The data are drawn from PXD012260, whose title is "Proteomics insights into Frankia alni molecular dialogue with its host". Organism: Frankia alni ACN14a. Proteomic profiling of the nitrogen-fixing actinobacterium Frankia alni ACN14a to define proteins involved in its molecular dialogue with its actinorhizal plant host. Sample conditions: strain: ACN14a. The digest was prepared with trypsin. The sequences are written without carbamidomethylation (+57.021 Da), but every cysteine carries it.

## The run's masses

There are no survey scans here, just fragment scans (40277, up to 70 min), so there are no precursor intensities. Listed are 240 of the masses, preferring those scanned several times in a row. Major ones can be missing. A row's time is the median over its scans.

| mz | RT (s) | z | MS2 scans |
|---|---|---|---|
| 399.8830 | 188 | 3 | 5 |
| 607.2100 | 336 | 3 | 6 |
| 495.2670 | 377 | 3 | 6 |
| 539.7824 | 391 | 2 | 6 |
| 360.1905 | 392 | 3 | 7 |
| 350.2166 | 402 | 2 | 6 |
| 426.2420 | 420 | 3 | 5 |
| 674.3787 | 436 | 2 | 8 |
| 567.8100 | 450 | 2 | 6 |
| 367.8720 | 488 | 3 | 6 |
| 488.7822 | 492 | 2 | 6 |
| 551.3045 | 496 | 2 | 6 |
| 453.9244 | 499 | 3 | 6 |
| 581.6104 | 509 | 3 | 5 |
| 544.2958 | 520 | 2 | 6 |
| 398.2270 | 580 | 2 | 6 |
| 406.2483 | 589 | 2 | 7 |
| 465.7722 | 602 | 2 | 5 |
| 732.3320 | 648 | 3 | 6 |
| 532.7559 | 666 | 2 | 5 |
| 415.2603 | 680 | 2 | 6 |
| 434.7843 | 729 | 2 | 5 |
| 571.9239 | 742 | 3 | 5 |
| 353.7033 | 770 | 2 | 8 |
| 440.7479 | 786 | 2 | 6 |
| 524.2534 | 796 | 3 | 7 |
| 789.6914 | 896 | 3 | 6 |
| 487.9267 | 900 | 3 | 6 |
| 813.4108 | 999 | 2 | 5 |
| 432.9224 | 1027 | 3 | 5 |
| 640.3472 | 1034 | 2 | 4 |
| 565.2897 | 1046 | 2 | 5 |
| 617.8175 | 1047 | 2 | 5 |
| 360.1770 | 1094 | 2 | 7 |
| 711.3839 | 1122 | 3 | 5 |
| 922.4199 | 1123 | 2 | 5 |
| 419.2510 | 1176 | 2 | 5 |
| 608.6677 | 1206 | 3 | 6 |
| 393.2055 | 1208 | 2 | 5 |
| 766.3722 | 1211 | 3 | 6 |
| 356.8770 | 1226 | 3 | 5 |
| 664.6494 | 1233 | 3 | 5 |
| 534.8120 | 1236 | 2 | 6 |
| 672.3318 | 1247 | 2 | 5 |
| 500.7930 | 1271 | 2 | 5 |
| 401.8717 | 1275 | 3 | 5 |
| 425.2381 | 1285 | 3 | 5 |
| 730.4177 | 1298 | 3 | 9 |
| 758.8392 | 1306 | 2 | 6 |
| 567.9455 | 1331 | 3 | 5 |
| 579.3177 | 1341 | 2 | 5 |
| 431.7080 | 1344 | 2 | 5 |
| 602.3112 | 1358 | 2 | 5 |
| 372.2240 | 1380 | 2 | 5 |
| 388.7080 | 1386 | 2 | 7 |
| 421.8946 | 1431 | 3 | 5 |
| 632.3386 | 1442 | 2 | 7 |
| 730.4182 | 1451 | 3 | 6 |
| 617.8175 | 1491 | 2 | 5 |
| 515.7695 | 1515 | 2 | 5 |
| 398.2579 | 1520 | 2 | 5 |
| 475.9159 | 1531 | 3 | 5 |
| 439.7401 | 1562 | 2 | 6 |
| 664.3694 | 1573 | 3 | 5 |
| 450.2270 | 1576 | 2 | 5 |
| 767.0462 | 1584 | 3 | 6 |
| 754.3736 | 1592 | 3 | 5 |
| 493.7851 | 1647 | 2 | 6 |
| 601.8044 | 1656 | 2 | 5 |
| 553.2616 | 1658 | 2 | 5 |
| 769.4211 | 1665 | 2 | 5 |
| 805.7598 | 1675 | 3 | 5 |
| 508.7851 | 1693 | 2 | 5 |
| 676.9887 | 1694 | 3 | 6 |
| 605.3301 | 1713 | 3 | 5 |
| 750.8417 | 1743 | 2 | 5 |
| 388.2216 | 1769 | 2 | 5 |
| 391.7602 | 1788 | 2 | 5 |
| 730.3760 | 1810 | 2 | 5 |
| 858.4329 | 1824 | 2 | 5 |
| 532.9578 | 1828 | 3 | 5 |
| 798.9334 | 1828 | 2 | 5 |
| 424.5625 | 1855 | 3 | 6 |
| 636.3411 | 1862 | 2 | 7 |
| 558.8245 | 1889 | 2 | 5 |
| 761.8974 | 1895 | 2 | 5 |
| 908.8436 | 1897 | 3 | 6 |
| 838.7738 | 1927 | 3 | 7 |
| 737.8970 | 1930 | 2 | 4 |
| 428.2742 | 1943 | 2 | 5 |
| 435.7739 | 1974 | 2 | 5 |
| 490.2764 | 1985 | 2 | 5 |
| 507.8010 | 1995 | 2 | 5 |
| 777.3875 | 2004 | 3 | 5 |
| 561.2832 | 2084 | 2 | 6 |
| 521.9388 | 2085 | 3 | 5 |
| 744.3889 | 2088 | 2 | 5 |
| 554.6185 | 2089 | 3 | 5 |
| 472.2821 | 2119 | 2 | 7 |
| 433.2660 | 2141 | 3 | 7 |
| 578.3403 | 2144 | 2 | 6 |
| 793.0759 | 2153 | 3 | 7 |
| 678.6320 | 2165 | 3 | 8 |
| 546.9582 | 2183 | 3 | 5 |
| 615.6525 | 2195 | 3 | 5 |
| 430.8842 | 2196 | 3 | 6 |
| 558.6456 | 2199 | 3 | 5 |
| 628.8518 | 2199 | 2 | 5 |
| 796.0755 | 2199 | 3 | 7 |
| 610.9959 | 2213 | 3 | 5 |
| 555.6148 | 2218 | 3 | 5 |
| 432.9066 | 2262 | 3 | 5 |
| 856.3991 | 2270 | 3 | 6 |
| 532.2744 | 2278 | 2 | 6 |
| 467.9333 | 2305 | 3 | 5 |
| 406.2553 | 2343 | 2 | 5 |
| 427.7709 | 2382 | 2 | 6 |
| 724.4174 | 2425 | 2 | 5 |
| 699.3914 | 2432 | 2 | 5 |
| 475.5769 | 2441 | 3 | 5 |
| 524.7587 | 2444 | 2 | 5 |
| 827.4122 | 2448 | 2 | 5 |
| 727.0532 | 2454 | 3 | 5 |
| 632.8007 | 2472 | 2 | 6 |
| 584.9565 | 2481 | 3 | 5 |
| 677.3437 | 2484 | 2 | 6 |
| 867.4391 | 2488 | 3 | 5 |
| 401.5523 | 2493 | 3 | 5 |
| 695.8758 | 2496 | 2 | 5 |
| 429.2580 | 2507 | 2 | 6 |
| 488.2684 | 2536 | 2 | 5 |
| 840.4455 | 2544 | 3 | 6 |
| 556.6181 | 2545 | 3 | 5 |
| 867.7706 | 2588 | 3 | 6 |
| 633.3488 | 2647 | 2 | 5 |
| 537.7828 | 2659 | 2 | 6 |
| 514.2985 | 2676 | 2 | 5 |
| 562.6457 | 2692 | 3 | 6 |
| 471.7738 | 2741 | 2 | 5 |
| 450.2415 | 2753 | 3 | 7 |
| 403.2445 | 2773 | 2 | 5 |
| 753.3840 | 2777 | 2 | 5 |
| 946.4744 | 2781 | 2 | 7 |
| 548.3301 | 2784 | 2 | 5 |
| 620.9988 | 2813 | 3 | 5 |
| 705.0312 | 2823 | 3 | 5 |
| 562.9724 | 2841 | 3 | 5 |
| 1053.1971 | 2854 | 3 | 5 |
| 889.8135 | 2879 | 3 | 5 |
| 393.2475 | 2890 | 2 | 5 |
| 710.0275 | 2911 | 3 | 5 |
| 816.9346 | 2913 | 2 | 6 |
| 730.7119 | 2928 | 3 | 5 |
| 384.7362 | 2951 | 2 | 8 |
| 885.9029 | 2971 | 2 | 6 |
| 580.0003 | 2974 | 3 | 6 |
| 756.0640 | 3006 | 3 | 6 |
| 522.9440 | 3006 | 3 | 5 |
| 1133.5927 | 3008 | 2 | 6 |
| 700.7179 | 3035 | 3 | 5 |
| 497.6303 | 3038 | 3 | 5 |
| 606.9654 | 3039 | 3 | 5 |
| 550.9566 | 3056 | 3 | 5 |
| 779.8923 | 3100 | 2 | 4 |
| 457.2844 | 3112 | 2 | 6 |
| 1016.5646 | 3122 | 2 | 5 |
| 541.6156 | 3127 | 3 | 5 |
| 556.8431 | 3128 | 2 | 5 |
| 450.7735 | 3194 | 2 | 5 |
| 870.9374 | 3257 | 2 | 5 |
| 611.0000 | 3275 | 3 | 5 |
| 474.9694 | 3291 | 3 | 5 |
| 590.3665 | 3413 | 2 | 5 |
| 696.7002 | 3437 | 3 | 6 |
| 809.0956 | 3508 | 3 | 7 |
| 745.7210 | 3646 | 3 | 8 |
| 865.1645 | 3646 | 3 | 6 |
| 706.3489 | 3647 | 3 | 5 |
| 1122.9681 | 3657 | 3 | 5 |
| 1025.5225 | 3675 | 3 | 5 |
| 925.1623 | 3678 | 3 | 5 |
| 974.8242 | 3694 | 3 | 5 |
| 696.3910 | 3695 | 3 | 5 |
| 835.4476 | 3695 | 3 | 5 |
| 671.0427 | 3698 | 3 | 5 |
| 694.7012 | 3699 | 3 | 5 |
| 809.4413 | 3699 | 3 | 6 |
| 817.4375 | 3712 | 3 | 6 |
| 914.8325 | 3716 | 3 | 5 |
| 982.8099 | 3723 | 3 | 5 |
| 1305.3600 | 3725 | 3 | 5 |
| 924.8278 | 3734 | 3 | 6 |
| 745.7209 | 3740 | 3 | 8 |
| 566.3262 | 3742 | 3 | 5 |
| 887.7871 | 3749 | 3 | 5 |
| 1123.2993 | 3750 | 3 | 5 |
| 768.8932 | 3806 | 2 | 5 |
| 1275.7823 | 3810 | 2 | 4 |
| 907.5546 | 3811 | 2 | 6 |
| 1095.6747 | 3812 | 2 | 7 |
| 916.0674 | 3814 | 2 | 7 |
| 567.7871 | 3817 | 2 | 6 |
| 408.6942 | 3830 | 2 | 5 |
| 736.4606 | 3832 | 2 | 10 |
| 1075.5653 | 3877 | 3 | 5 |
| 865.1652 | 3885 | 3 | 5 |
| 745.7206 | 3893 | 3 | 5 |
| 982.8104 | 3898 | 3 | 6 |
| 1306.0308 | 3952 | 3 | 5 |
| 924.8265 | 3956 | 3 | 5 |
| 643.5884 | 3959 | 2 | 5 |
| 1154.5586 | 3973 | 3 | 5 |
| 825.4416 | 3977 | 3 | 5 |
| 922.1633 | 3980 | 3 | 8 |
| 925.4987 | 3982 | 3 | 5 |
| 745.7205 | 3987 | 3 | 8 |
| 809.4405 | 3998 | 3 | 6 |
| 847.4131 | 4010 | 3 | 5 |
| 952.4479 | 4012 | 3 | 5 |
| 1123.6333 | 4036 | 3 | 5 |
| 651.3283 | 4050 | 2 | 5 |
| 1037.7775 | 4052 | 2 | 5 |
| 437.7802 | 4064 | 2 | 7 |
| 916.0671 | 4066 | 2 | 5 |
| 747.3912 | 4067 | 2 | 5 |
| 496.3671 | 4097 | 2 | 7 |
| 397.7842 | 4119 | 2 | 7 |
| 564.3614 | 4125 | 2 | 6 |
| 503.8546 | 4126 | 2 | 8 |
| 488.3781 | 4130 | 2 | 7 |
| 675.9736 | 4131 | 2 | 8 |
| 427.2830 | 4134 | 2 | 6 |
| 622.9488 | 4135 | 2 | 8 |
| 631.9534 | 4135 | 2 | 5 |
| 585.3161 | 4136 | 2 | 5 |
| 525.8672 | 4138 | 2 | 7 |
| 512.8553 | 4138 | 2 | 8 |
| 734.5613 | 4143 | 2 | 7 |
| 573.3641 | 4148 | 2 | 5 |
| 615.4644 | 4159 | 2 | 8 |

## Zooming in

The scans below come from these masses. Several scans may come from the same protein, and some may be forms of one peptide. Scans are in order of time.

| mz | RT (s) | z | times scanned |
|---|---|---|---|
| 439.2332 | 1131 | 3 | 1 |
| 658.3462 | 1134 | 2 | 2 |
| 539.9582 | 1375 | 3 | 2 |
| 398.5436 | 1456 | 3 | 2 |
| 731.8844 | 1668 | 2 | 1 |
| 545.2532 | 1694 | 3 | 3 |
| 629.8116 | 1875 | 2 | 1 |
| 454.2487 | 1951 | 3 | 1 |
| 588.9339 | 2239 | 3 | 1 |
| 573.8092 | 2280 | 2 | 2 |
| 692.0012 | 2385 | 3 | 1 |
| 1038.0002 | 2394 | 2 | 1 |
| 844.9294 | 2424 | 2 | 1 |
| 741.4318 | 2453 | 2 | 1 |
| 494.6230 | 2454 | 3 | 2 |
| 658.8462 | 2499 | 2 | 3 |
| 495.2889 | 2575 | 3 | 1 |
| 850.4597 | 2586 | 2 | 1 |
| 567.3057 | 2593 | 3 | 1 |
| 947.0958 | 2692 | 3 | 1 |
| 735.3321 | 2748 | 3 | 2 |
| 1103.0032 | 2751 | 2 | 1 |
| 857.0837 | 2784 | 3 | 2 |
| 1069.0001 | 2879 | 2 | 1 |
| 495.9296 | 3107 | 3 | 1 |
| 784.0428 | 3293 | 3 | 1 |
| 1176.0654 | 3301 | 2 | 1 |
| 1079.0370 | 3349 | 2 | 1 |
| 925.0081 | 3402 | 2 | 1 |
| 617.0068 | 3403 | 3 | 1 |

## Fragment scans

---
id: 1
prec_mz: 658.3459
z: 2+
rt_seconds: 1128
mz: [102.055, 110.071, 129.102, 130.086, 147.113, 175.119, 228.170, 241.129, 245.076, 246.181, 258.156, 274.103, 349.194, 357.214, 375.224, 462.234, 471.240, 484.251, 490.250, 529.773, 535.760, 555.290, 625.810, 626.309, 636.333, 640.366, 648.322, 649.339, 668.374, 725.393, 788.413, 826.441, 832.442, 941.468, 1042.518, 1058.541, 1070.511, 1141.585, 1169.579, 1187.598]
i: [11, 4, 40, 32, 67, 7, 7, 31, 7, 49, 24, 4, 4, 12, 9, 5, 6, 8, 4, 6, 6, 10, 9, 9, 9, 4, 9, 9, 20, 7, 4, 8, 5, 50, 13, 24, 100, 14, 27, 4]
Best match: TRPEAIGTDEVK
Probability: 0.99
Fragment ions: y1 = 147.113, y2 = 246.181, y3 = 375.224, y4 = 490.250, y6 = 648.322, y8 = 832.442, y10 = 1058.541, y10^2+ = 529.773, b2 = 258.156, b4 = 484.251, b5 = 555.290, b6 = 668.374, b7 = 725.393, b8 = 826.441, b9 = 941.468, b9^2+ = 471.240, b10 = 1070.511, b10^2+ = 535.760, b11 = 1169.579, y1-18 = 129.102, y1-17 = 130.086, y2-18 = 228.170, y3-18 = 357.214, b2-17 = 241.129, b9-18^2+ = 462.234, a10 = 1042.518, a11 = 1141.585, precursor-18^2+ = 649.339, internal DE = 245.076, internal GTD = 274.103, imm E = 102.055

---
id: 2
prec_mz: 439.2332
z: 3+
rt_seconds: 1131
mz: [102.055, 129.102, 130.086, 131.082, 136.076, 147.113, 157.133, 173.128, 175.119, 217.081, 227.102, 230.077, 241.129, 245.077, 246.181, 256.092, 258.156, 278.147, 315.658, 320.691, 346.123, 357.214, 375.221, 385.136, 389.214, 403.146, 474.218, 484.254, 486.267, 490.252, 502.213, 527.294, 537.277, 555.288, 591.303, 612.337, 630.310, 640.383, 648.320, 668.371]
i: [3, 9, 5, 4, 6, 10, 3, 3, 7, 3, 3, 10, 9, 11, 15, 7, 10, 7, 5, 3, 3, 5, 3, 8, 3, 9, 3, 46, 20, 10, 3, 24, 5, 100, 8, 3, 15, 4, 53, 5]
The same neutral mass as scan 1, at another charge and at about the same time. Shared peaks include that scan's b4, b5, b6, y1, y2, y3, y4 and y6.
Best match: TRPEAIGTDEVK
Probability: 0.99
Fragment ions: y1 = 147.113, y2 = 246.181, y3 = 375.221, y4 = 490.252, y5 = 591.303, y6 = 648.320, b2 = 258.156, b4 = 484.254, b5 = 555.288, b5^2+ = 278.147, b6 = 668.371, y1-18 = 129.102, y1-17 = 130.086, y3-18 = 357.214, y6-18 = 630.310, y6-18^2+ = 315.658, b2-17 = 241.129, b5-18 = 537.277, a5 = 527.294, internal TD = 217.081, internal PE = 227.102, internal DE = 245.077, internal TDE = 346.123, internal GTDE = 403.146, imm E = 102.055

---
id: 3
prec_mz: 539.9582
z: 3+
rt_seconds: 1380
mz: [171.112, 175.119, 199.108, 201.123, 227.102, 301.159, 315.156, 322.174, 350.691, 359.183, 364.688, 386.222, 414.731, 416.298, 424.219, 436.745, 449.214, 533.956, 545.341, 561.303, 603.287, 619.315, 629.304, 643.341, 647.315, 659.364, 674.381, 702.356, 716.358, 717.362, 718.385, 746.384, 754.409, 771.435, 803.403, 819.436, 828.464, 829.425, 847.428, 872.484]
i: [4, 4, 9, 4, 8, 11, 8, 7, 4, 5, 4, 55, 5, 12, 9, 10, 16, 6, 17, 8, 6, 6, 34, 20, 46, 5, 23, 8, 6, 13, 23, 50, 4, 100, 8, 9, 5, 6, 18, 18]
Best match: RYEPTVTPEEIRK
Probability: 0.99
Fragment ions: y3 = 416.298, y4 = 545.341, y5 = 674.381, y6 = 771.435, y6^2+ = 386.222, y7 = 872.484, y7^2+ = 436.745, b3 = 449.214, b5 = 647.315, b6 = 746.384, b7 = 847.428, b7^2+ = 424.219, y6-17 = 754.409, b5-18 = 629.304, b5-18^2+ = 315.156, b6-18^2+ = 364.688, b7-18 = 829.425, a5 = 619.315, a6 = 718.385, a7 = 819.436, precursor-18^3+ = 533.956, internal PT-28 = 171.112, internal PT = 199.108, internal TV = 201.123, internal EP = 227.102

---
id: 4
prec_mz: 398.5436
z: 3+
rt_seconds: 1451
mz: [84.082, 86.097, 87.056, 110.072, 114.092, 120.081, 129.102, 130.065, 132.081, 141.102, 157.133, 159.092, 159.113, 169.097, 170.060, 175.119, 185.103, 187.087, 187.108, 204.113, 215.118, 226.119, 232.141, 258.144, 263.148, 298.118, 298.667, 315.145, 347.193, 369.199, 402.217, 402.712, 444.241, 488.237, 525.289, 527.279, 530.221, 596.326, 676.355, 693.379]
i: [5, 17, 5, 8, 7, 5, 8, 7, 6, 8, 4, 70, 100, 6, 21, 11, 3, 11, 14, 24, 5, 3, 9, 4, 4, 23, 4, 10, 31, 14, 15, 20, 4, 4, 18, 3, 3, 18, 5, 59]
Best match: SVWQPAGVHGR
Probability: 0.99
Fragment ions: y1 = 175.119, y2 = 232.141, y3 = 369.199, y3^2+ = 185.103, y5 = 525.289, y5^2+ = 263.148, y6 = 596.326, y6^2+ = 298.667, y7 = 693.379, y7^2+ = 347.193, b2 = 187.108, y7-17 = 676.355, y8-17^2+ = 402.712, b2-18 = 169.097, a2 = 159.113, internal QP = 226.119, internal WQ = 315.145, imm H = 110.072, imm W = 159.092

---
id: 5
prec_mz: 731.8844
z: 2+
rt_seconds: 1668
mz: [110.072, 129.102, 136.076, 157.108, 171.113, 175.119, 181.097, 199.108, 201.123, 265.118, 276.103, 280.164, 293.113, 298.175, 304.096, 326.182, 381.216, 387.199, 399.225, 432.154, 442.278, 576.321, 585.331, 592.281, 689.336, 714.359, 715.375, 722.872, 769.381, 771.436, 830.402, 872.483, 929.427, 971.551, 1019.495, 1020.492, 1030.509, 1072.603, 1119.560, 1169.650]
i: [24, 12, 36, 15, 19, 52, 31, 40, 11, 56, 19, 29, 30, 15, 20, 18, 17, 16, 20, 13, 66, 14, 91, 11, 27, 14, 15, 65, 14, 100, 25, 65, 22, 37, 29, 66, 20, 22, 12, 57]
Best match: YEPTVTPEEIRK via the M+1 peak
Probability: 0.90
Fragment ions: y6 = 771.436, y7 = 872.483, y8 = 971.551, y9 = 1072.603, y10 = 1169.650, y10^2+ = 585.331, b2 = 293.113, y1-18 = 129.102, y10-18^2+ = 576.321, a2 = 265.118, precursor-17^2+ = 722.872, internal PT-28 = 171.113, internal PT-18 = 181.097, internal PT = 199.108, internal TV = 201.123, internal PTV-18 = 280.164, internal PTV = 298.175, internal PTVT = 399.225, imm Y = 136.076

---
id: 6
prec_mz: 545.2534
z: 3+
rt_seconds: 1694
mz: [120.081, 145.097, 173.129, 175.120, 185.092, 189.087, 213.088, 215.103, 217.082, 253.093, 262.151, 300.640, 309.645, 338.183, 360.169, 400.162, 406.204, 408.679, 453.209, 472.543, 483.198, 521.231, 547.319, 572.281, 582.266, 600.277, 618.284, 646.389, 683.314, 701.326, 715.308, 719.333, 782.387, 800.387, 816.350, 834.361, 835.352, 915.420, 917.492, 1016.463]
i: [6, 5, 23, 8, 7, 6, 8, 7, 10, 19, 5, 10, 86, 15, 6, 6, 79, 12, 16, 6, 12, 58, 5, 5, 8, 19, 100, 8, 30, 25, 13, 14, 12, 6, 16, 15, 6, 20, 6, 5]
Best match: TVHDFTVDTPDGSSR
Probability: 0.99
Fragment ions: y1 = 175.120, y2 = 262.151, y4 = 406.204, y5 = 521.231, y6 = 618.284, y6^2+ = 309.645, y7 = 719.333, y7^2+ = 360.169, y8 = 834.361, b3 = 338.183, b4 = 453.209, b5 = 600.277, b5^2+ = 300.640, b6 = 701.326, b7 = 800.387, b8 = 915.420, b9 = 1016.463, y8-18 = 816.350, y8-18^2+ = 408.679, b5-18 = 582.266, b6-18 = 683.314, b7-18 = 782.387, a2 = 173.129, a5 = 572.281, internal PD-28 = 185.092, internal DT-28 = 189.087, internal PD = 213.088, internal VD = 215.103, internal DT = 217.082, internal HD = 253.093, internal HDF = 400.162, imm F = 120.081

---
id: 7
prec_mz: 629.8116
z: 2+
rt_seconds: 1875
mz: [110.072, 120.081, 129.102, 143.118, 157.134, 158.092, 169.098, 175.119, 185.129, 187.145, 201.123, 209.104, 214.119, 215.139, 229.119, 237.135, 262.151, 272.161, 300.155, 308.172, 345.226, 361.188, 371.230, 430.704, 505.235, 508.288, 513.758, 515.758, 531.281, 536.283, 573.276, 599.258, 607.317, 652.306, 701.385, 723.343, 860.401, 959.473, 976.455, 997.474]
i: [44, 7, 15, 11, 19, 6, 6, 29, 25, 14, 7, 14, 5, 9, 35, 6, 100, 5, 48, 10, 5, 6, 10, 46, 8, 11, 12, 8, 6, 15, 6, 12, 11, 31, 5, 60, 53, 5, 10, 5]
Best match: LDAVHAFQDSR
Probability: 0.99
Fragment ions: y1 = 175.119, y2 = 262.151, y4 = 505.235, y5 = 652.306, y6 = 723.343, y7 = 860.401, y7^2+ = 430.704, y8 = 959.473, y9^2+ = 515.758, y10^2+ = 573.276, b2 = 229.119, b3 = 300.155, b5 = 536.283, b6 = 607.317, b9 = 997.474, y1-17 = 158.092, a2 = 201.123, a3 = 272.161, a5 = 508.288, internal HA = 209.104, internal VH = 237.135, internal AVH = 308.172, imm H = 110.072, imm F = 120.081

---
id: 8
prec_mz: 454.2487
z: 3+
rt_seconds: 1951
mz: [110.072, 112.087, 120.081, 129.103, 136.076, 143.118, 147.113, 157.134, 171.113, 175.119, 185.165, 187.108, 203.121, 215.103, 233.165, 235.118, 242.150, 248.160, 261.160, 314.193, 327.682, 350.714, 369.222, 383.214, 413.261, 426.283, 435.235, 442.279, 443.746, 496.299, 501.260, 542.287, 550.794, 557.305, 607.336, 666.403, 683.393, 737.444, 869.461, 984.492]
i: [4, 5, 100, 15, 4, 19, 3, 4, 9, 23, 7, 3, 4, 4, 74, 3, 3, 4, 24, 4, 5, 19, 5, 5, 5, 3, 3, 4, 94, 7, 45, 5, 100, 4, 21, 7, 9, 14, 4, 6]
Best match: FLVDGEGNVVRR
Probability: 0.99
Fragment ions: y1 = 175.119, y6^2+ = 350.714, y8^2+ = 443.746, y9^2+ = 501.260, y10^2+ = 550.794, y11^2+ = 607.336, b2 = 261.160, y2-17 = 314.193, y3-17 = 413.261, y6-17 = 683.393, y8-17 = 869.461, y8-17^2+ = 435.235, y9-17 = 984.492, a2 = 233.165, internal VD-28 = 187.108, internal VD = 215.103, imm R-17 = 112.087, imm F = 120.081

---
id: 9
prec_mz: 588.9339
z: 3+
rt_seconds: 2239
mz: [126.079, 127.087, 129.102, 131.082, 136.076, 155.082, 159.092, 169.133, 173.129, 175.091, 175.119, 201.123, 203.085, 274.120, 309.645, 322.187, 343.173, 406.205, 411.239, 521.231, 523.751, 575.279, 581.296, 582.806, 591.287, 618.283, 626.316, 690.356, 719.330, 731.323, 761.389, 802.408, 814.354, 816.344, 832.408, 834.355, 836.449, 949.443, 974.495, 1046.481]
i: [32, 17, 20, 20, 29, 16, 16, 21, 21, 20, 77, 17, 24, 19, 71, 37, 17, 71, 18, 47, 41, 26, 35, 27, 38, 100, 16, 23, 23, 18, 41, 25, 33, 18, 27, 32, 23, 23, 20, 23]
Compared with scan 6, the neutral mass is about 131.04 Da heavier. Shared peaks include that scan's y1, y4, y5, y6, y6^2+, y7 and y8. Moved by the same mass: that scan's b5 to 731.323 (b6 here).
Best match: MTVHDFTVDTPDGSSR
Probability: 0.90
Fragment ions: y1 = 175.119, y4 = 406.205, y5 = 521.231, y6 = 618.283, y6^2+ = 309.645, y7 = 719.330, y8 = 834.355, b6 = 731.323, y8-18 = 816.344, b7-18 = 814.354, internal TV-28 = 173.129, internal TV = 201.123

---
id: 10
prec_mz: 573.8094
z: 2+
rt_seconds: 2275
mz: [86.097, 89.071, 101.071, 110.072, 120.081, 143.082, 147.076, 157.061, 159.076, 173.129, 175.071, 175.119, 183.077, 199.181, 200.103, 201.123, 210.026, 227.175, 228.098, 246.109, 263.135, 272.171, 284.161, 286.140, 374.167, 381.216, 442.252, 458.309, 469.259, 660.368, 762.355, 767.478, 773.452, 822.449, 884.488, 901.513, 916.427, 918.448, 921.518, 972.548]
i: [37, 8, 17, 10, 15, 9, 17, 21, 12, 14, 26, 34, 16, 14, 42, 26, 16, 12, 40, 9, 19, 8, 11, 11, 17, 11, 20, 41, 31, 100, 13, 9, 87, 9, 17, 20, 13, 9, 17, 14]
Best match: SSAQLSDGLLR
Probability: 0.99
Fragment ions: y1 = 175.119, y4 = 458.309, y6 = 660.368, y7 = 773.452, y8 = 901.513, y9 = 972.548, b2 = 175.071, b3 = 246.109, b4 = 374.167, y8-17 = 884.488, y8-18^2+ = 442.252, b2-18 = 157.061, b3-18 = 228.098, a2 = 147.076, internal SA = 159.076, internal LS-28 = 173.129, internal AQ = 200.103, internal LS = 201.123, internal DGL = 286.140, imm L/I = 86.097, imm Q = 101.071
Likely also present: ILVADRVPPPA, 2+, precursor 574.35. Ions: b2 = 227.175, y3 = 284.161, y4 = 381.216, b7 = 767.478, y8 = 822.449, y9 = 921.518

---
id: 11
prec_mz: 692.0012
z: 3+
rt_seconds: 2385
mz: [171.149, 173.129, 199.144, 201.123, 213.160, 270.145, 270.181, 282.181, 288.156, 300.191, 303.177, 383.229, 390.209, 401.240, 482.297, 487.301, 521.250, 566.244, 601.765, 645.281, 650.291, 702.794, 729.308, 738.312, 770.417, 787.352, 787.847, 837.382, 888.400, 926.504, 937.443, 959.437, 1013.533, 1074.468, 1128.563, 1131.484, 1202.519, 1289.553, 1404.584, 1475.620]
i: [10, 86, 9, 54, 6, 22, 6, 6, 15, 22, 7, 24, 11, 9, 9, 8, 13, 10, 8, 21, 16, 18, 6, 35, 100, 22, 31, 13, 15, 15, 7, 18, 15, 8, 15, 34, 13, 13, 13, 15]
Best match: TVSLVVADSAGDATHEMSAGR
Probability: 0.99
Fragment ions: y3 = 303.177, y4 = 390.209, y5 = 521.250, y6 = 650.291, y7 = 787.352, y8 = 888.400, y9 = 959.437, y10 = 1074.468, y11 = 1131.484, y11^2+ = 566.244, y12 = 1202.519, y12^2+ = 601.765, y13 = 1289.553, y13^2+ = 645.281, y14 = 1404.584, y14^2+ = 702.794, y15 = 1475.620, y15^2+ = 738.312, y16^2+ = 787.847, y17^2+ = 837.382, y19^2+ = 937.443, b2 = 201.123, b3 = 288.156, b4 = 401.240, y15-18^2+ = 729.308, b3-18 = 270.145, b4-18 = 383.229, b5-18 = 482.297, a2 = 173.129, internal VV-28 = 171.149, internal VV = 199.144, internal LV = 213.160, internal VVA = 270.181, internal VSL-18 = 282.181, internal VSL = 300.191
Likely also present: AALDSGVPADAIAGR, 2+, precursor 692.37. Ions: y5 = 487.301, y8 = 770.417, y10 = 926.504, y11 = 1013.533, y12 = 1128.563

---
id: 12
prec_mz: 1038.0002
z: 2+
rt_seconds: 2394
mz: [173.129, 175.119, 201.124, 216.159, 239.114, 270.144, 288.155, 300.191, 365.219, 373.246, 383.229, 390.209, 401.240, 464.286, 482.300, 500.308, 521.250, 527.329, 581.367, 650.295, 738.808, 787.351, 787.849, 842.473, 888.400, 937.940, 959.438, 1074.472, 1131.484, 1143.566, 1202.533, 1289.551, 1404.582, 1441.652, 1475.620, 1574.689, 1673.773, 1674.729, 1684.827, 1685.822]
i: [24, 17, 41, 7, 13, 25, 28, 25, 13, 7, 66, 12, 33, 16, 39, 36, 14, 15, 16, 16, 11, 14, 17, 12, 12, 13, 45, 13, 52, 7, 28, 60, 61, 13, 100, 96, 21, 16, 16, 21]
Best match: TVSLVVADSAGDATHEMSAGR via the M+1 peak
Probability: 0.99
Fragment ions: y1 = 175.119, y4 = 390.209, y5 = 521.250, y6 = 650.295, y7 = 787.351, y8 = 888.400, y9 = 959.438, y10 = 1074.472, y11 = 1131.484, y12 = 1202.533, y13 = 1289.551, y14 = 1404.582, y15 = 1475.620, y16 = 1574.689, y16^2+ = 787.849, b2 = 201.124, b3 = 288.155, b4 = 401.240, b5 = 500.308, b3-18 = 270.144, b4-18 = 383.229, b5-18 = 482.300, b6-18 = 581.367, a2 = 173.129, a4 = 373.246, internal TH = 239.114, internal VSL = 300.191

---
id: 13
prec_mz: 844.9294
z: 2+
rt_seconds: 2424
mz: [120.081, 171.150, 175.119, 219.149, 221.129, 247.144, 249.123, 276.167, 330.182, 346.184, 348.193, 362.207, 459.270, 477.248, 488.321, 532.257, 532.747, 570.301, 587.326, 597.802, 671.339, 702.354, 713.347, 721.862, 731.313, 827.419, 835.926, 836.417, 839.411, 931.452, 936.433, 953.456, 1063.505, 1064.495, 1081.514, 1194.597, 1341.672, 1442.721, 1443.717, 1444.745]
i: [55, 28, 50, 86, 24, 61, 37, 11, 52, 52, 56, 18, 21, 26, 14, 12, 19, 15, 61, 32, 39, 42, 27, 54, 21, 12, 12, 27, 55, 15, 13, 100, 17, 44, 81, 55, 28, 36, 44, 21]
Best match: FVTFLQNHDQIGNR
Probability: 0.99
Fragment ions: y1 = 175.119, y3 = 346.184, y4 = 459.270, y5 = 587.326, y6 = 702.354, y7 = 839.411, y8 = 953.456, y9 = 1081.514, y10 = 1194.597, y10^2+ = 597.802, y11 = 1341.672, y11^2+ = 671.339, y12 = 1442.721, y12^2+ = 721.862, b2 = 247.144, b3 = 348.193, y5-17 = 570.301, y8-17 = 936.433, y9-18 = 1063.505, y9-17 = 1064.495, y9-18^2+ = 532.257, y9-17^2+ = 532.747, y12-17^2+ = 713.347, b3-18 = 330.182, b4-18 = 477.248, a2 = 219.149, precursor-18^2+ = 835.926, precursor-17^2+ = 836.417, internal TF-28 = 221.129, internal TF = 249.123, internal TFL = 362.207, imm F = 120.081, y12 iso1 = 1443.717

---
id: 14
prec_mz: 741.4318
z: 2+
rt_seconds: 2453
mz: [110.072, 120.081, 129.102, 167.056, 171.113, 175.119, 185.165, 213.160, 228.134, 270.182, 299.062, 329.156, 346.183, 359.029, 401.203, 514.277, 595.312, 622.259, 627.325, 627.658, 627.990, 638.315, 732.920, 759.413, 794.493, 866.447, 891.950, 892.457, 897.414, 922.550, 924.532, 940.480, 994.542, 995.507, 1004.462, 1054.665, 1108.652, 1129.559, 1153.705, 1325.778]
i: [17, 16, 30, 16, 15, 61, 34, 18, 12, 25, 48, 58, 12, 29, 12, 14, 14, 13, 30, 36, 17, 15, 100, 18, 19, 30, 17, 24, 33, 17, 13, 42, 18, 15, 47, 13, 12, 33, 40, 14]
Best match: RGDVAIVVNLAAQR
Probability: 0.90
Fragment ions: y1 = 175.119, y11 = 1153.705, y13 = 1325.778, b3 = 329.156, b9 = 924.532, b11 = 1108.652, b6-17 = 595.312, precursor-17^2+ = 732.920

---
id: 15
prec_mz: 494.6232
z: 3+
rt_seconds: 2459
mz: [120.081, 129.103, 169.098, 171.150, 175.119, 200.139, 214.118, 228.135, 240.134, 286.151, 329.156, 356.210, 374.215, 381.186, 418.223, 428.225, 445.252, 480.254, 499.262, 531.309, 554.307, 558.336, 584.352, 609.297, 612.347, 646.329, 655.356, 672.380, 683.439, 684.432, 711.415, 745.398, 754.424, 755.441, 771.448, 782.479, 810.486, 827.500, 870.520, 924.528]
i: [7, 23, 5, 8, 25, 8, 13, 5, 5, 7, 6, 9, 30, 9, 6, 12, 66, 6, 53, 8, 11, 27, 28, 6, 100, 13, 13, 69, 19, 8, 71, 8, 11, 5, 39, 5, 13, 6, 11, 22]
The same neutral mass as scan 14, at another charge and at about the same time. The peaks in common include that scan's b3, b9 and y1.
Best match: RGDVAIVVNLAAQR
Probability: 0.99
Fragment ions: y1 = 175.119, y3 = 374.215, y4 = 445.252, y5 = 558.336, y6 = 672.380, y7 = 771.448, y8 = 870.520, b3 = 329.156, b4 = 428.225, b5 = 499.262, b6 = 612.347, b7 = 711.415, b7^2+ = 356.210, b8 = 810.486, b9 = 924.528, y2-17 = 286.151, y6-17 = 655.356, y7-17 = 754.424, a6 = 584.352, internal NL-28 = 200.139, internal VN = 214.118, internal NL = 228.135

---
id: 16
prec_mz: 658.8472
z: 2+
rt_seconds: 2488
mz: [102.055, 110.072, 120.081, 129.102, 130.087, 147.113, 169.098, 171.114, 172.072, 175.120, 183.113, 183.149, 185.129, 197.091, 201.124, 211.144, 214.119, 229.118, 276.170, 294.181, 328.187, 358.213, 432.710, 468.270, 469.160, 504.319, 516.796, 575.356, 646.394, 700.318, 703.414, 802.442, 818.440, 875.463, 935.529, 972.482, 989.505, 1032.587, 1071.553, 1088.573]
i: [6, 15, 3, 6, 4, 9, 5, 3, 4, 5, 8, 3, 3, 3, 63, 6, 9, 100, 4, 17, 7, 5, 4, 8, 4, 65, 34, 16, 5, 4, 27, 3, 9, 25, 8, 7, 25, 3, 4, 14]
Best match: VEVNGDGAAPLFK
Probability: 0.99
Fragment ions: y1 = 147.113, y2 = 294.181, y4 = 504.319, y5 = 575.356, y6 = 646.394, y7 = 703.414, y8 = 818.440, y9 = 875.463, y10 = 989.505, y11 = 1088.573, b2 = 229.118, b3 = 328.187, y1-18 = 129.102, y1-17 = 130.087, y2-18 = 276.170, y10-17 = 972.482, y11-17 = 1071.553, a2 = 201.124, internal AP = 169.098, internal NG = 172.072, internal PL-28 = 183.149, internal PL = 211.144, internal VN = 214.119, internal PLF = 358.213, imm E = 102.055, imm F = 120.081

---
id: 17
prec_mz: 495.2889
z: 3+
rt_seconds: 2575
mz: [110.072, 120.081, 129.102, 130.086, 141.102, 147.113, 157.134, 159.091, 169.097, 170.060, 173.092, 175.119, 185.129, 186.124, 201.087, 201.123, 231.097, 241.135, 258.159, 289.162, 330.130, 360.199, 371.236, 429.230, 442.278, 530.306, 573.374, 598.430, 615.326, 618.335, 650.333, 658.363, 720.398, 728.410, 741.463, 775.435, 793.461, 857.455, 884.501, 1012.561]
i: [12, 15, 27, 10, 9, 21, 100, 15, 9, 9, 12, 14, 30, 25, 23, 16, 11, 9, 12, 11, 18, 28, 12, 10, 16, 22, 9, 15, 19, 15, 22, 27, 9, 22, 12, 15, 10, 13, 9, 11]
Best match: WVTELQEPILKK
Probability: 0.60
Fragment ions: y1 = 147.113, y5 = 598.430, y1-18 = 129.102, y1-17 = 130.086, a2 = 258.159, imm W = 159.091

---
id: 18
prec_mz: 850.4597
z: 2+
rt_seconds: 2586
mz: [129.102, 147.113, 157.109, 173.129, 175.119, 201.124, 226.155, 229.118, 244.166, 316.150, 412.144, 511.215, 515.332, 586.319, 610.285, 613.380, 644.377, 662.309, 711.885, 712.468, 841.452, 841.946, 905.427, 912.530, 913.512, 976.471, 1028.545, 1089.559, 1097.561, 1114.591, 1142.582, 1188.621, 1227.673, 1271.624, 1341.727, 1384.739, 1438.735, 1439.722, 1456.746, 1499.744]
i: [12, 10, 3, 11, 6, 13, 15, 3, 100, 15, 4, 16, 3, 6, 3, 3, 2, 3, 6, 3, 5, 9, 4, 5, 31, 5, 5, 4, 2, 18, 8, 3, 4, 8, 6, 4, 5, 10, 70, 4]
Best match: RPLFVVAESDLNDPK
Probability: 0.90
Fragment ions: y1 = 147.113, y2 = 244.166, y5 = 586.319, b5 = 613.380, b8 = 912.530, b10 = 1114.591, b11 = 1227.673, b12 = 1341.727, b13 = 1456.746, y1-18 = 129.102, y2-18 = 226.155, b10-17 = 1097.561, b13-18 = 1438.735, b13-17 = 1439.722, precursor-18^2+ = 841.452, precursor-17^2+ = 841.946, internal DL-28 = 201.124, internal DL = 229.118, internal SDL = 316.150

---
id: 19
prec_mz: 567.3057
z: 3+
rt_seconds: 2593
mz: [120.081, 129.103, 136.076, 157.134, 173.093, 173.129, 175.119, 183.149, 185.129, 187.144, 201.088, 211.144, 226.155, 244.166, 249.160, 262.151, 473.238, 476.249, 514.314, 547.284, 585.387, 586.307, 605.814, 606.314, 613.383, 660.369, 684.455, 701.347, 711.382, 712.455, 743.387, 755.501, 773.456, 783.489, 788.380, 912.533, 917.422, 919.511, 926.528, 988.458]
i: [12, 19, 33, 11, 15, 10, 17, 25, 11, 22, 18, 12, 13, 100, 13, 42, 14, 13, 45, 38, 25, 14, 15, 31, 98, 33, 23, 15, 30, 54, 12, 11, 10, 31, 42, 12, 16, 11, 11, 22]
The same neutral mass as scan 18, in a different charge state and at about the same time. The peaks in common include that scan's b5, b8 and y2.
Best match: RPLFVVAESDLNDPK
Probability: 0.99
Fragment ions: y2 = 244.166, y4 = 473.238, y6 = 701.347, y7 = 788.380, y8 = 917.422, y9 = 988.458, b4 = 514.314, b5 = 613.383, b6 = 712.455, b7 = 783.489, b8 = 912.533, y1-18 = 129.103, y2-18 = 226.155, b3-18^2+ = 175.119, a5 = 585.387, a6 = 684.455, internal AE-28 = 173.093, internal PL-28 = 183.149, internal AE = 201.088, internal PL = 211.144, imm F = 120.081
Likely also present: VKTASAPVTAILAVDSR, 3+, precursor 567.00. Ions: y2 = 262.151, y4 = 476.249, y5 = 547.284, y6 = 660.369, y7 = 773.456, b10 = 926.528

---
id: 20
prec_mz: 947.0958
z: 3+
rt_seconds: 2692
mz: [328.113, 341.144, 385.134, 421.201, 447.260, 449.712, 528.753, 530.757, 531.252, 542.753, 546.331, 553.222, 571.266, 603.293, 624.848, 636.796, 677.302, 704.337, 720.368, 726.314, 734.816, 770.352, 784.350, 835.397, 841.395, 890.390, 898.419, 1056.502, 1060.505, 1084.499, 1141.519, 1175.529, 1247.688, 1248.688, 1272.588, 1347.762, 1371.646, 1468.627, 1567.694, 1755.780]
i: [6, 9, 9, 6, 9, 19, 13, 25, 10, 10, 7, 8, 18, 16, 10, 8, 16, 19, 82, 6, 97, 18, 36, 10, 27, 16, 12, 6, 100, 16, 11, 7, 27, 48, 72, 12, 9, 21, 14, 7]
Best match: RAEFAEHGWGPDDVPDPQDPATFER
Probability: 0.99
Fragment ions: y6 = 720.368, y7 = 835.397, y9 = 1060.505, y9^2+ = 530.757, y10 = 1175.529, y11 = 1272.588, y11^2+ = 636.796, y12 = 1371.646, y16 = 1755.780, b6 = 704.337, b7 = 841.395, b7^2+ = 421.201, b8 = 898.419, b8^2+ = 449.712, b9 = 1084.499, b9^2+ = 542.753, b10 = 1141.519, b10^2+ = 571.266, b12^2+ = 677.302, b13 = 1468.627, b13^2+ = 734.816, b14 = 1567.694, b14^2+ = 784.350, b16^2+ = 890.390, a9 = 1056.502, internal PDD = 328.113, internal DPQ = 341.144, internal GPDD = 385.134, internal PDPQD = 553.222

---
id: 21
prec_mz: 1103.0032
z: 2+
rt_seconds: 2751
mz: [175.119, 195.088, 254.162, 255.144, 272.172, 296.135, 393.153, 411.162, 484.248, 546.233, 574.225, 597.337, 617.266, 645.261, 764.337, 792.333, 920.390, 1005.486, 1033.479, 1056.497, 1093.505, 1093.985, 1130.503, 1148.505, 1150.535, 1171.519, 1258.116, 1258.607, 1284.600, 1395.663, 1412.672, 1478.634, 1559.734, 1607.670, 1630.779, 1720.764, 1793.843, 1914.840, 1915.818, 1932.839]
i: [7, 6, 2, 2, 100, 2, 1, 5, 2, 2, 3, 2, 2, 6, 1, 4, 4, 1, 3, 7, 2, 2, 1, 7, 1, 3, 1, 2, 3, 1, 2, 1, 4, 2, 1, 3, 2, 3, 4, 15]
Best match: HGTDYAFQLDGGSEELPDPR via the M+1 peak
Probability: 0.99
Fragment ions: y1 = 175.119, y2 = 272.172, y4 = 484.248, y5 = 597.337, y10 = 1056.497, y11 = 1171.519, y12 = 1284.600, y13 = 1412.672, y14 = 1559.734, y15 = 1630.779, y16 = 1793.843, b2 = 195.088, b3 = 296.135, b4 = 411.162, b5 = 574.225, b6 = 645.261, b7 = 792.333, b8 = 920.390, b9 = 1033.479, b10 = 1148.505, b14 = 1478.634, b15 = 1607.670, b16 = 1720.764, b18 = 1932.839, y2-18 = 254.162, y2-17 = 255.144, y13-17 = 1395.663, b4-18 = 393.153, b10-18 = 1130.503, b18-18 = 1914.840, b18-17 = 1915.818, a5 = 546.233, a6 = 617.266, a7 = 764.337, a9 = 1005.486, precursor-18^2+ = 1093.505, precursor-17^2+ = 1093.985

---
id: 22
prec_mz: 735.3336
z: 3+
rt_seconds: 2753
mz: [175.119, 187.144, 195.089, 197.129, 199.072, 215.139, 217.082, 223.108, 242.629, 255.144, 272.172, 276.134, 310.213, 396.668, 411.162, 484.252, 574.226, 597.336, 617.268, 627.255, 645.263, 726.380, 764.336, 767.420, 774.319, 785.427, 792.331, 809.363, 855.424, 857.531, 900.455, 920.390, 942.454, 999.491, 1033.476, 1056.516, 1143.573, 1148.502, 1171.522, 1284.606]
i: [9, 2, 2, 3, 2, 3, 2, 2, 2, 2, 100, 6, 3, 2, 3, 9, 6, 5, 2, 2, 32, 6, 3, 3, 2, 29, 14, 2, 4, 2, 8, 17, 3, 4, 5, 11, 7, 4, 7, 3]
Best match: HGTDYAFQLDGGSEELPDPR
Probability: 0.99
Fragment ions: y1 = 175.119, y2 = 272.172, y4 = 484.252, y4^2+ = 242.629, y5 = 597.336, y6 = 726.380, y7 = 855.424, y8 = 942.454, y11 = 1171.522, y12 = 1284.606, b2 = 195.089, b4 = 411.162, b5 = 574.226, b6 = 645.263, b7 = 792.331, b7^2+ = 396.668, b8 = 920.390, b9 = 1033.476, b10 = 1148.502, y2-17 = 255.144, b6-18 = 627.255, b7-18 = 774.319, a6 = 617.268, a7 = 764.336, internal TD-18 = 199.072, internal TD = 217.082, internal FQ = 276.134

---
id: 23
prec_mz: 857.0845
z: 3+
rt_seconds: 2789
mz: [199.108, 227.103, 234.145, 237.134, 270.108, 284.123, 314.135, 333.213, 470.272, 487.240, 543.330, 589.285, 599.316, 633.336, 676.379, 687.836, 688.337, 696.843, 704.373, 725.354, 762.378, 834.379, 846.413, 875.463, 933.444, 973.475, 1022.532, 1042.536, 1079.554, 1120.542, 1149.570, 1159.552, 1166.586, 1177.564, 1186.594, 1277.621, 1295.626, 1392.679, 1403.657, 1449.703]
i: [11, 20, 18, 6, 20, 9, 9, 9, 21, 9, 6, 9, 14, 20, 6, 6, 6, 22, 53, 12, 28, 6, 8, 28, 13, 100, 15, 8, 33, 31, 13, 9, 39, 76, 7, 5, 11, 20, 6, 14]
Best match: YLRAEAPGDFGPESGFLYEHVSK
Probability: 0.99
Fragment ions: y2 = 234.145, y3 = 333.213, y4 = 470.272, y5 = 599.316, y6 = 762.378, y7 = 875.463, y8 = 1022.532, y9 = 1079.554, y10 = 1166.586, y11 = 1295.626, y12 = 1392.679, y12^2+ = 696.843, y13 = 1449.703, y13^2+ = 725.354, y17^2+ = 933.444, b5 = 633.336, b6 = 704.373, b9 = 973.475, b9^2+ = 487.240, b10 = 1120.542, b11 = 1177.564, b11^2+ = 589.285, b13 = 1403.657, y11-18 = 1277.621, y12-18^2+ = 687.836, y12-17^2+ = 688.337, b11-18 = 1159.552, a6 = 676.379, a11 = 1149.570, internal PE-28 = 199.108, internal PE = 227.103, internal HV = 237.134, internal PGD = 270.108, internal GPE = 284.123, internal PES = 314.135

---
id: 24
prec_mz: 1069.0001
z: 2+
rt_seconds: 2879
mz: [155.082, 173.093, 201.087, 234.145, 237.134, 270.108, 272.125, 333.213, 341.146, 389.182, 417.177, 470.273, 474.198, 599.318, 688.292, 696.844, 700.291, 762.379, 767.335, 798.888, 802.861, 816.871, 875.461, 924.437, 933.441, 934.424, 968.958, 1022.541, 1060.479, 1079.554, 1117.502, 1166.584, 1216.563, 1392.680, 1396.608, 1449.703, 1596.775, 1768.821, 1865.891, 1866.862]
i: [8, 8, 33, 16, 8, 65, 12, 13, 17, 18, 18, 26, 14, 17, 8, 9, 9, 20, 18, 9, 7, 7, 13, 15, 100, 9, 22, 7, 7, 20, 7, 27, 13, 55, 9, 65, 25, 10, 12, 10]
Relative to scan 23, this peptide measures about 432.25 Da lighter. Recurring here: that scan's y7, y8, y9, y10, y12, y12^2+, y13 and y17^2+. Moved by the same mass: that scan's b5 to 201.087 (b2 here), b6 to 272.125 (b3 here), b10 to 688.292 (b7 here).
Best match: AEAPGDFGPESGFLYEHVSK
Probability: 0.99
Fragment ions: y2 = 234.145, y3 = 333.213, y4 = 470.273, y5 = 599.318, y6 = 762.379, y7 = 875.461, y8 = 1022.541, y9 = 1079.554, y10 = 1166.584, y12 = 1392.680, y12^2+ = 696.844, y13 = 1449.703, y14 = 1596.775, y14^2+ = 798.888, y16 = 1768.821, y17^2+ = 933.441, y18^2+ = 968.958, b2 = 201.087, b3 = 272.125, b7 = 688.292, y17-18^2+ = 924.437, a2 = 173.093, precursor-17^2+ = 1060.479, internal PG = 155.082, internal HV = 237.134, internal PGD = 270.108, internal APGD = 341.146, internal PGDF = 417.177, internal PGDFG = 474.198

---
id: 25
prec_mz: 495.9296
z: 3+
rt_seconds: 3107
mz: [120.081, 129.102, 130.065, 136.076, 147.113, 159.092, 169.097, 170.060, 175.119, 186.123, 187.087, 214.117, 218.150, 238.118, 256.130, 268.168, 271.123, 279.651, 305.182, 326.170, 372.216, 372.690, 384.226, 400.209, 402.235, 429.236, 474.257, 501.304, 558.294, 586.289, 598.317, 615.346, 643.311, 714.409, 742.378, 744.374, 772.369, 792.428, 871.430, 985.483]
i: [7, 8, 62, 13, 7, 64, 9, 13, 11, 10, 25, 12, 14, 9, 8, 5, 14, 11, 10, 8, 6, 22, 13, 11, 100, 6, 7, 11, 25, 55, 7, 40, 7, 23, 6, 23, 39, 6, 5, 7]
Best match: RGWWWVNVPSAK
Probability: 0.99
Fragment ions: y1 = 147.113, y2 = 218.150, y3 = 305.182, y4 = 402.235, y5 = 501.304, y6 = 615.346, y7 = 714.409, b3 = 400.209, b4 = 586.289, b5 = 772.369, b6 = 871.430, b7 = 985.483, y1-18 = 129.102, y4-18 = 384.226, y6-17 = 598.317, a3 = 372.216, a4 = 558.294, a5 = 744.374, internal VN-28 = 186.123, internal VN = 214.117, internal PSA-18 = 238.118, internal PSA = 256.130, imm W = 159.092

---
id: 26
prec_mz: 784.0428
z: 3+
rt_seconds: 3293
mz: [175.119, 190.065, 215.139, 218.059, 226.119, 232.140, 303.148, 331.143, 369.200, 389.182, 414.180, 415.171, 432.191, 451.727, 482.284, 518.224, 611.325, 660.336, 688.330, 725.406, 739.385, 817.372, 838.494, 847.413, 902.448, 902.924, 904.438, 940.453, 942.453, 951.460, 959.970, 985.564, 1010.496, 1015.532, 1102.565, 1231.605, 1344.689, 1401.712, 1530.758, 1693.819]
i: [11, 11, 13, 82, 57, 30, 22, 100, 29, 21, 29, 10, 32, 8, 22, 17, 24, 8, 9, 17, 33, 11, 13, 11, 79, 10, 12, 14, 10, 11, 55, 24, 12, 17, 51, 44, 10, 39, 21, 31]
Best match: CGLTPQYEGLESIYQELHGR
Probability: 0.99
Fragment ions: y1 = 175.119, y2 = 232.140, y3 = 369.200, y4 = 482.284, y5 = 611.325, y6 = 739.385, y7 = 902.448, y7^2+ = 451.727, y8 = 1015.532, y9 = 1102.565, y10 = 1231.605, y11 = 1344.689, y12 = 1401.712, y13 = 1530.758, y14 = 1693.819, y14^2+ = 847.413, y16^2+ = 959.970, y17^2+ = 1010.496, b2 = 218.059, b3 = 331.143, b4 = 432.191, y15-17^2+ = 902.924, y16-17^2+ = 951.460, b4-18 = 414.180, a2 = 190.065, a3 = 303.148, internal LT = 215.139, internal PQ = 226.119, internal PQY = 389.182, internal PQYE = 518.224, internal PQYEGL = 688.330

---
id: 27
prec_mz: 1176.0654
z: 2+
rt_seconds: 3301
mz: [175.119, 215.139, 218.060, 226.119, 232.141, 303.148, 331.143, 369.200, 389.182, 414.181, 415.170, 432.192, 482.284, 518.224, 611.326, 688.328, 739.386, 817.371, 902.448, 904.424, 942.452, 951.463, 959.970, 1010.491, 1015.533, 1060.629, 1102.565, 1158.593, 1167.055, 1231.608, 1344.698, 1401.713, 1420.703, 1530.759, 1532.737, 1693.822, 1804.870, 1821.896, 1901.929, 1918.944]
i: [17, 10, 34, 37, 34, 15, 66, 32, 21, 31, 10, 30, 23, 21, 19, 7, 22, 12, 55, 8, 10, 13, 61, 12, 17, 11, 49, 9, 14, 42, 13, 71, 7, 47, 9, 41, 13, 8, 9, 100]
Best match: CGLTPQYEGLESIYQELHGR via the M+1 peak
Probability: 0.99
Fragment ions: y1 = 175.119, y2 = 232.141, y3 = 369.200, y4 = 482.284, y5 = 611.326, y6 = 739.386, y7 = 902.448, y8 = 1015.533, y9 = 1102.565, y10 = 1231.608, y11 = 1344.698, y12 = 1401.713, y13 = 1530.759, y14 = 1693.822, y16 = 1918.944, y16^2+ = 959.970, y17^2+ = 1010.491, b2 = 218.060, b3 = 331.143, b4 = 432.192, y16-17^2+ = 951.463, b4-18 = 414.181, a3 = 303.148, precursor-17^2+ = 1167.055, internal LT = 215.139, internal PQ = 226.119, internal PQY = 389.182, internal PQYE = 518.224, internal PQYEGL = 688.328

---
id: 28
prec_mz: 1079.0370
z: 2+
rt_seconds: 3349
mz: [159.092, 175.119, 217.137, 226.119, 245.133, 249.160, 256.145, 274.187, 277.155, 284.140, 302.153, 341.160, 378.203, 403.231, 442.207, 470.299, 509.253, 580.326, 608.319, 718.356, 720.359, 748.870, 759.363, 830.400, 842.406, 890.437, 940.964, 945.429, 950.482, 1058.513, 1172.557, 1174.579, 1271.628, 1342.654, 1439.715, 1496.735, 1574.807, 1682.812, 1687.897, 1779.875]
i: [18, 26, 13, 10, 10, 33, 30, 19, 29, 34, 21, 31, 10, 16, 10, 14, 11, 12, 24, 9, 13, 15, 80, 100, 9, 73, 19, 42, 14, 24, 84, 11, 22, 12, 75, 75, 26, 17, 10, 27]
Best match: YITPWGPAVNLDAPGSDEVR
Probability: 0.99
Fragment ions: y1 = 175.119, y2 = 274.187, y3 = 403.231, y7 = 759.363, y8 = 830.400, y9 = 945.429, y10 = 1058.513, y11 = 1172.557, y12 = 1271.628, y13 = 1342.654, y14 = 1439.715, y14^2+ = 720.359, y15 = 1496.735, y15^2+ = 748.870, y16 = 1682.812, y17 = 1779.875, y17^2+ = 890.437, y18^2+ = 940.964, b2 = 277.155, b3 = 378.203, b6 = 718.356, a2 = 249.160, internal GPA = 226.119, internal PW-28 = 256.145, internal PW = 284.140, internal PWG = 341.160, internal TPWG = 442.207, internal PWGPA = 509.253, internal PWGPAV = 608.319, imm W = 159.092

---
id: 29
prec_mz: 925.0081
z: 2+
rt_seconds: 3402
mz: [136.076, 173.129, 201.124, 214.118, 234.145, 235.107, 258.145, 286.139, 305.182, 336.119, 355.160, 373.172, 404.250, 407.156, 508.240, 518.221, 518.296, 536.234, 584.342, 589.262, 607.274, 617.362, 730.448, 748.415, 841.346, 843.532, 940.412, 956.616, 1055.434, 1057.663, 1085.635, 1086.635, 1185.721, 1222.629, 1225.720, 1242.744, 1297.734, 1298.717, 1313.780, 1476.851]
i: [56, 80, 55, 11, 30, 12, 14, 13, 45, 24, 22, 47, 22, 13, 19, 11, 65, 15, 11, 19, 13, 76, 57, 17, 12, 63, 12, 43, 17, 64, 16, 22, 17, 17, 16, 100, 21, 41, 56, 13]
Best match: SLGDYAGQTLLIVNVASK
Probability: 0.99
Fragment ions: y2 = 234.145, y3 = 305.182, y4 = 404.250, y5 = 518.296, y6 = 617.362, y7 = 730.448, y8 = 843.532, y9 = 956.616, y10 = 1057.663, y11 = 1185.721, y12 = 1242.744, y13 = 1313.780, y14 = 1476.851, b2 = 201.124, b3 = 258.145, b4 = 373.172, b5 = 536.234, b6 = 607.274, y12-17 = 1225.720, b4-18 = 355.160, b5-18 = 518.221, b6-18 = 589.262, a2 = 173.129, a5 = 508.240, internal VN = 214.118, internal YA = 235.107, internal LGD = 286.139, internal GDY = 336.119, internal GDYA = 407.156, imm Y = 136.076

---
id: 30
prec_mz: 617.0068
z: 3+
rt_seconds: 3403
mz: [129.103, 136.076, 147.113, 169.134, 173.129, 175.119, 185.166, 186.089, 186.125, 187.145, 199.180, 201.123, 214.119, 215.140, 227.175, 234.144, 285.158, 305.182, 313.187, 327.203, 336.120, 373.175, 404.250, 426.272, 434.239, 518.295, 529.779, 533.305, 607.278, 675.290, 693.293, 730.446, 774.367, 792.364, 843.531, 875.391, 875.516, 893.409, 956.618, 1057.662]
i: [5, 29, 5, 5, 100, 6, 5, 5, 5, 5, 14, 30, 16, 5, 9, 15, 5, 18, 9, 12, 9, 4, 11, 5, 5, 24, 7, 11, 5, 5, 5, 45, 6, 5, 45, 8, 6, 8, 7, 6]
Same neutral mass as scan 29, at another charge and at about the same time. The peaks in common include that scan's y2, y3, y4, y5, y7, y8, y9 and y10.
Best match: SLGDYAGQTLLIVNVASK
Probability: 0.99
Fragment ions: y1 = 147.113, y2 = 234.144, y3 = 305.182, y4 = 404.250, y5 = 518.295, y7 = 730.446, y8 = 843.531, y9 = 956.618, y10 = 1057.662, b2 = 201.123, b4 = 373.175, b6 = 607.278, b8 = 792.364, b9 = 893.409, y1-18 = 129.103, b9-18 = 875.391, a2 = 173.129, internal GQ = 186.089, internal VN-28 = 186.125, internal TL-28 = 187.145, internal LL-28 = 199.180, internal VN = 214.119, internal TL = 215.140, internal LL = 227.175, internal NVA = 285.158, internal VNV = 313.187, internal IVN = 327.203, internal GDY = 336.120, internal IVNV = 426.272, imm Y = 136.076

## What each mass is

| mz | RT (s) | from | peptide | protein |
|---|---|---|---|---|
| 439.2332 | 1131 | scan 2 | TRPEAIGTDEVK | btuE |
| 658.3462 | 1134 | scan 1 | TRPEAIGTDEVK | btuE |
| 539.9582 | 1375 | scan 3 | RYEPTVTPEEIRK | btuE |
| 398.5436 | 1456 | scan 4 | SVWQPAGVHGR | treZ |
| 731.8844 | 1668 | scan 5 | YEPTVTPEEIRK via the M+1 peak | btuE |
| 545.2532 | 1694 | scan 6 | TVHDFTVDTPDGSSR | btuE |
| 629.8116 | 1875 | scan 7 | LDAVHAFQDSR | treZ |
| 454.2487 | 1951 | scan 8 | FLVDGEGNVVRR | btuE |
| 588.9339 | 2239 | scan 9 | MTVHDFTVDTPDGSSR | btuE |
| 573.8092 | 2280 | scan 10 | SSAQLSDGLLR | treZ |
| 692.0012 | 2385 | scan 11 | TVSLVVADSAGDATHEMSAGR | treZ |
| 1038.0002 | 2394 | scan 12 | TVSLVVADSAGDATHEMSAGR via the M+1 peak | treZ |
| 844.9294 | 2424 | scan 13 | FVTFLQNHDQIGNR | treZ |
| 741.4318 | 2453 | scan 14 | RGDVAIVVNLAAQR | treZ |
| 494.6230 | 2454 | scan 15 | RGDVAIVVNLAAQR | treZ |
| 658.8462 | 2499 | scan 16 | VEVNGDGAAPLFK | btuE |
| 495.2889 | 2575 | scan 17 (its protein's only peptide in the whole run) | WVTELQEPILKK (uncertain) | Transcriptional regulator (Q0RJH3), if the peptide is right (rests on one peptide) |
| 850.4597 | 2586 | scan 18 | RPLFVVAESDLNDPK | treZ |
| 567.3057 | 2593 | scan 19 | RPLFVVAESDLNDPK | treZ |
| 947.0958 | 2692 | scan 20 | RAEFAEHGWGPDDVPDPQDPATFER | treZ |
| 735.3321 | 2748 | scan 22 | HGTDYAFQLDGGSEELPDPR | treZ |
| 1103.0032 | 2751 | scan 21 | HGTDYAFQLDGGSEELPDPR via the M+1 peak | treZ |
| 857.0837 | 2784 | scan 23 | YLRAEAPGDFGPESGFLYEHVSK | btuE |
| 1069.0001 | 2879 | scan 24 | AEAPGDFGPESGFLYEHVSK | btuE |
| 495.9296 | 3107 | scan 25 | RGWWWVNVPSAK | treZ |
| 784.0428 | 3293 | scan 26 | CGLTPQYEGLESIYQELHGR | btuE |
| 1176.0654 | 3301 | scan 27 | CGLTPQYEGLESIYQELHGR via the M+1 peak | btuE |
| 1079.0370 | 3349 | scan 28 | YITPWGPAVNLDAPGSDEVR | treZ |
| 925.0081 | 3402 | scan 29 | SLGDYAGQTLLIVNVASK | btuE |
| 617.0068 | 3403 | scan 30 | SLGDYAGQTLLIVNVASK | btuE |

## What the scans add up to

- Scans 1, 2, 3, 5, 6, 8, 9, 16, 23, 24, 26, 27, 29 and 30: 11 peptides of Glutathione peroxidase (btuE, Q0RPU4). These scans cover residues 1-54, 95-142 and 148-171 of its 178 residues.
- Scans 4, 7, 10, 11, 12, 13, 14, 15, 18, 19, 20, 21, 22, 25 and 28: 11 peptides of Malto-oligosyltrehalose trehalohydrolase (treZ, Q0RNX1). These scans cover residues 13-76, 209-228, 249-259, 280-294, 374-387, 393-403, 450-474 and 530-543 of its 587 residues.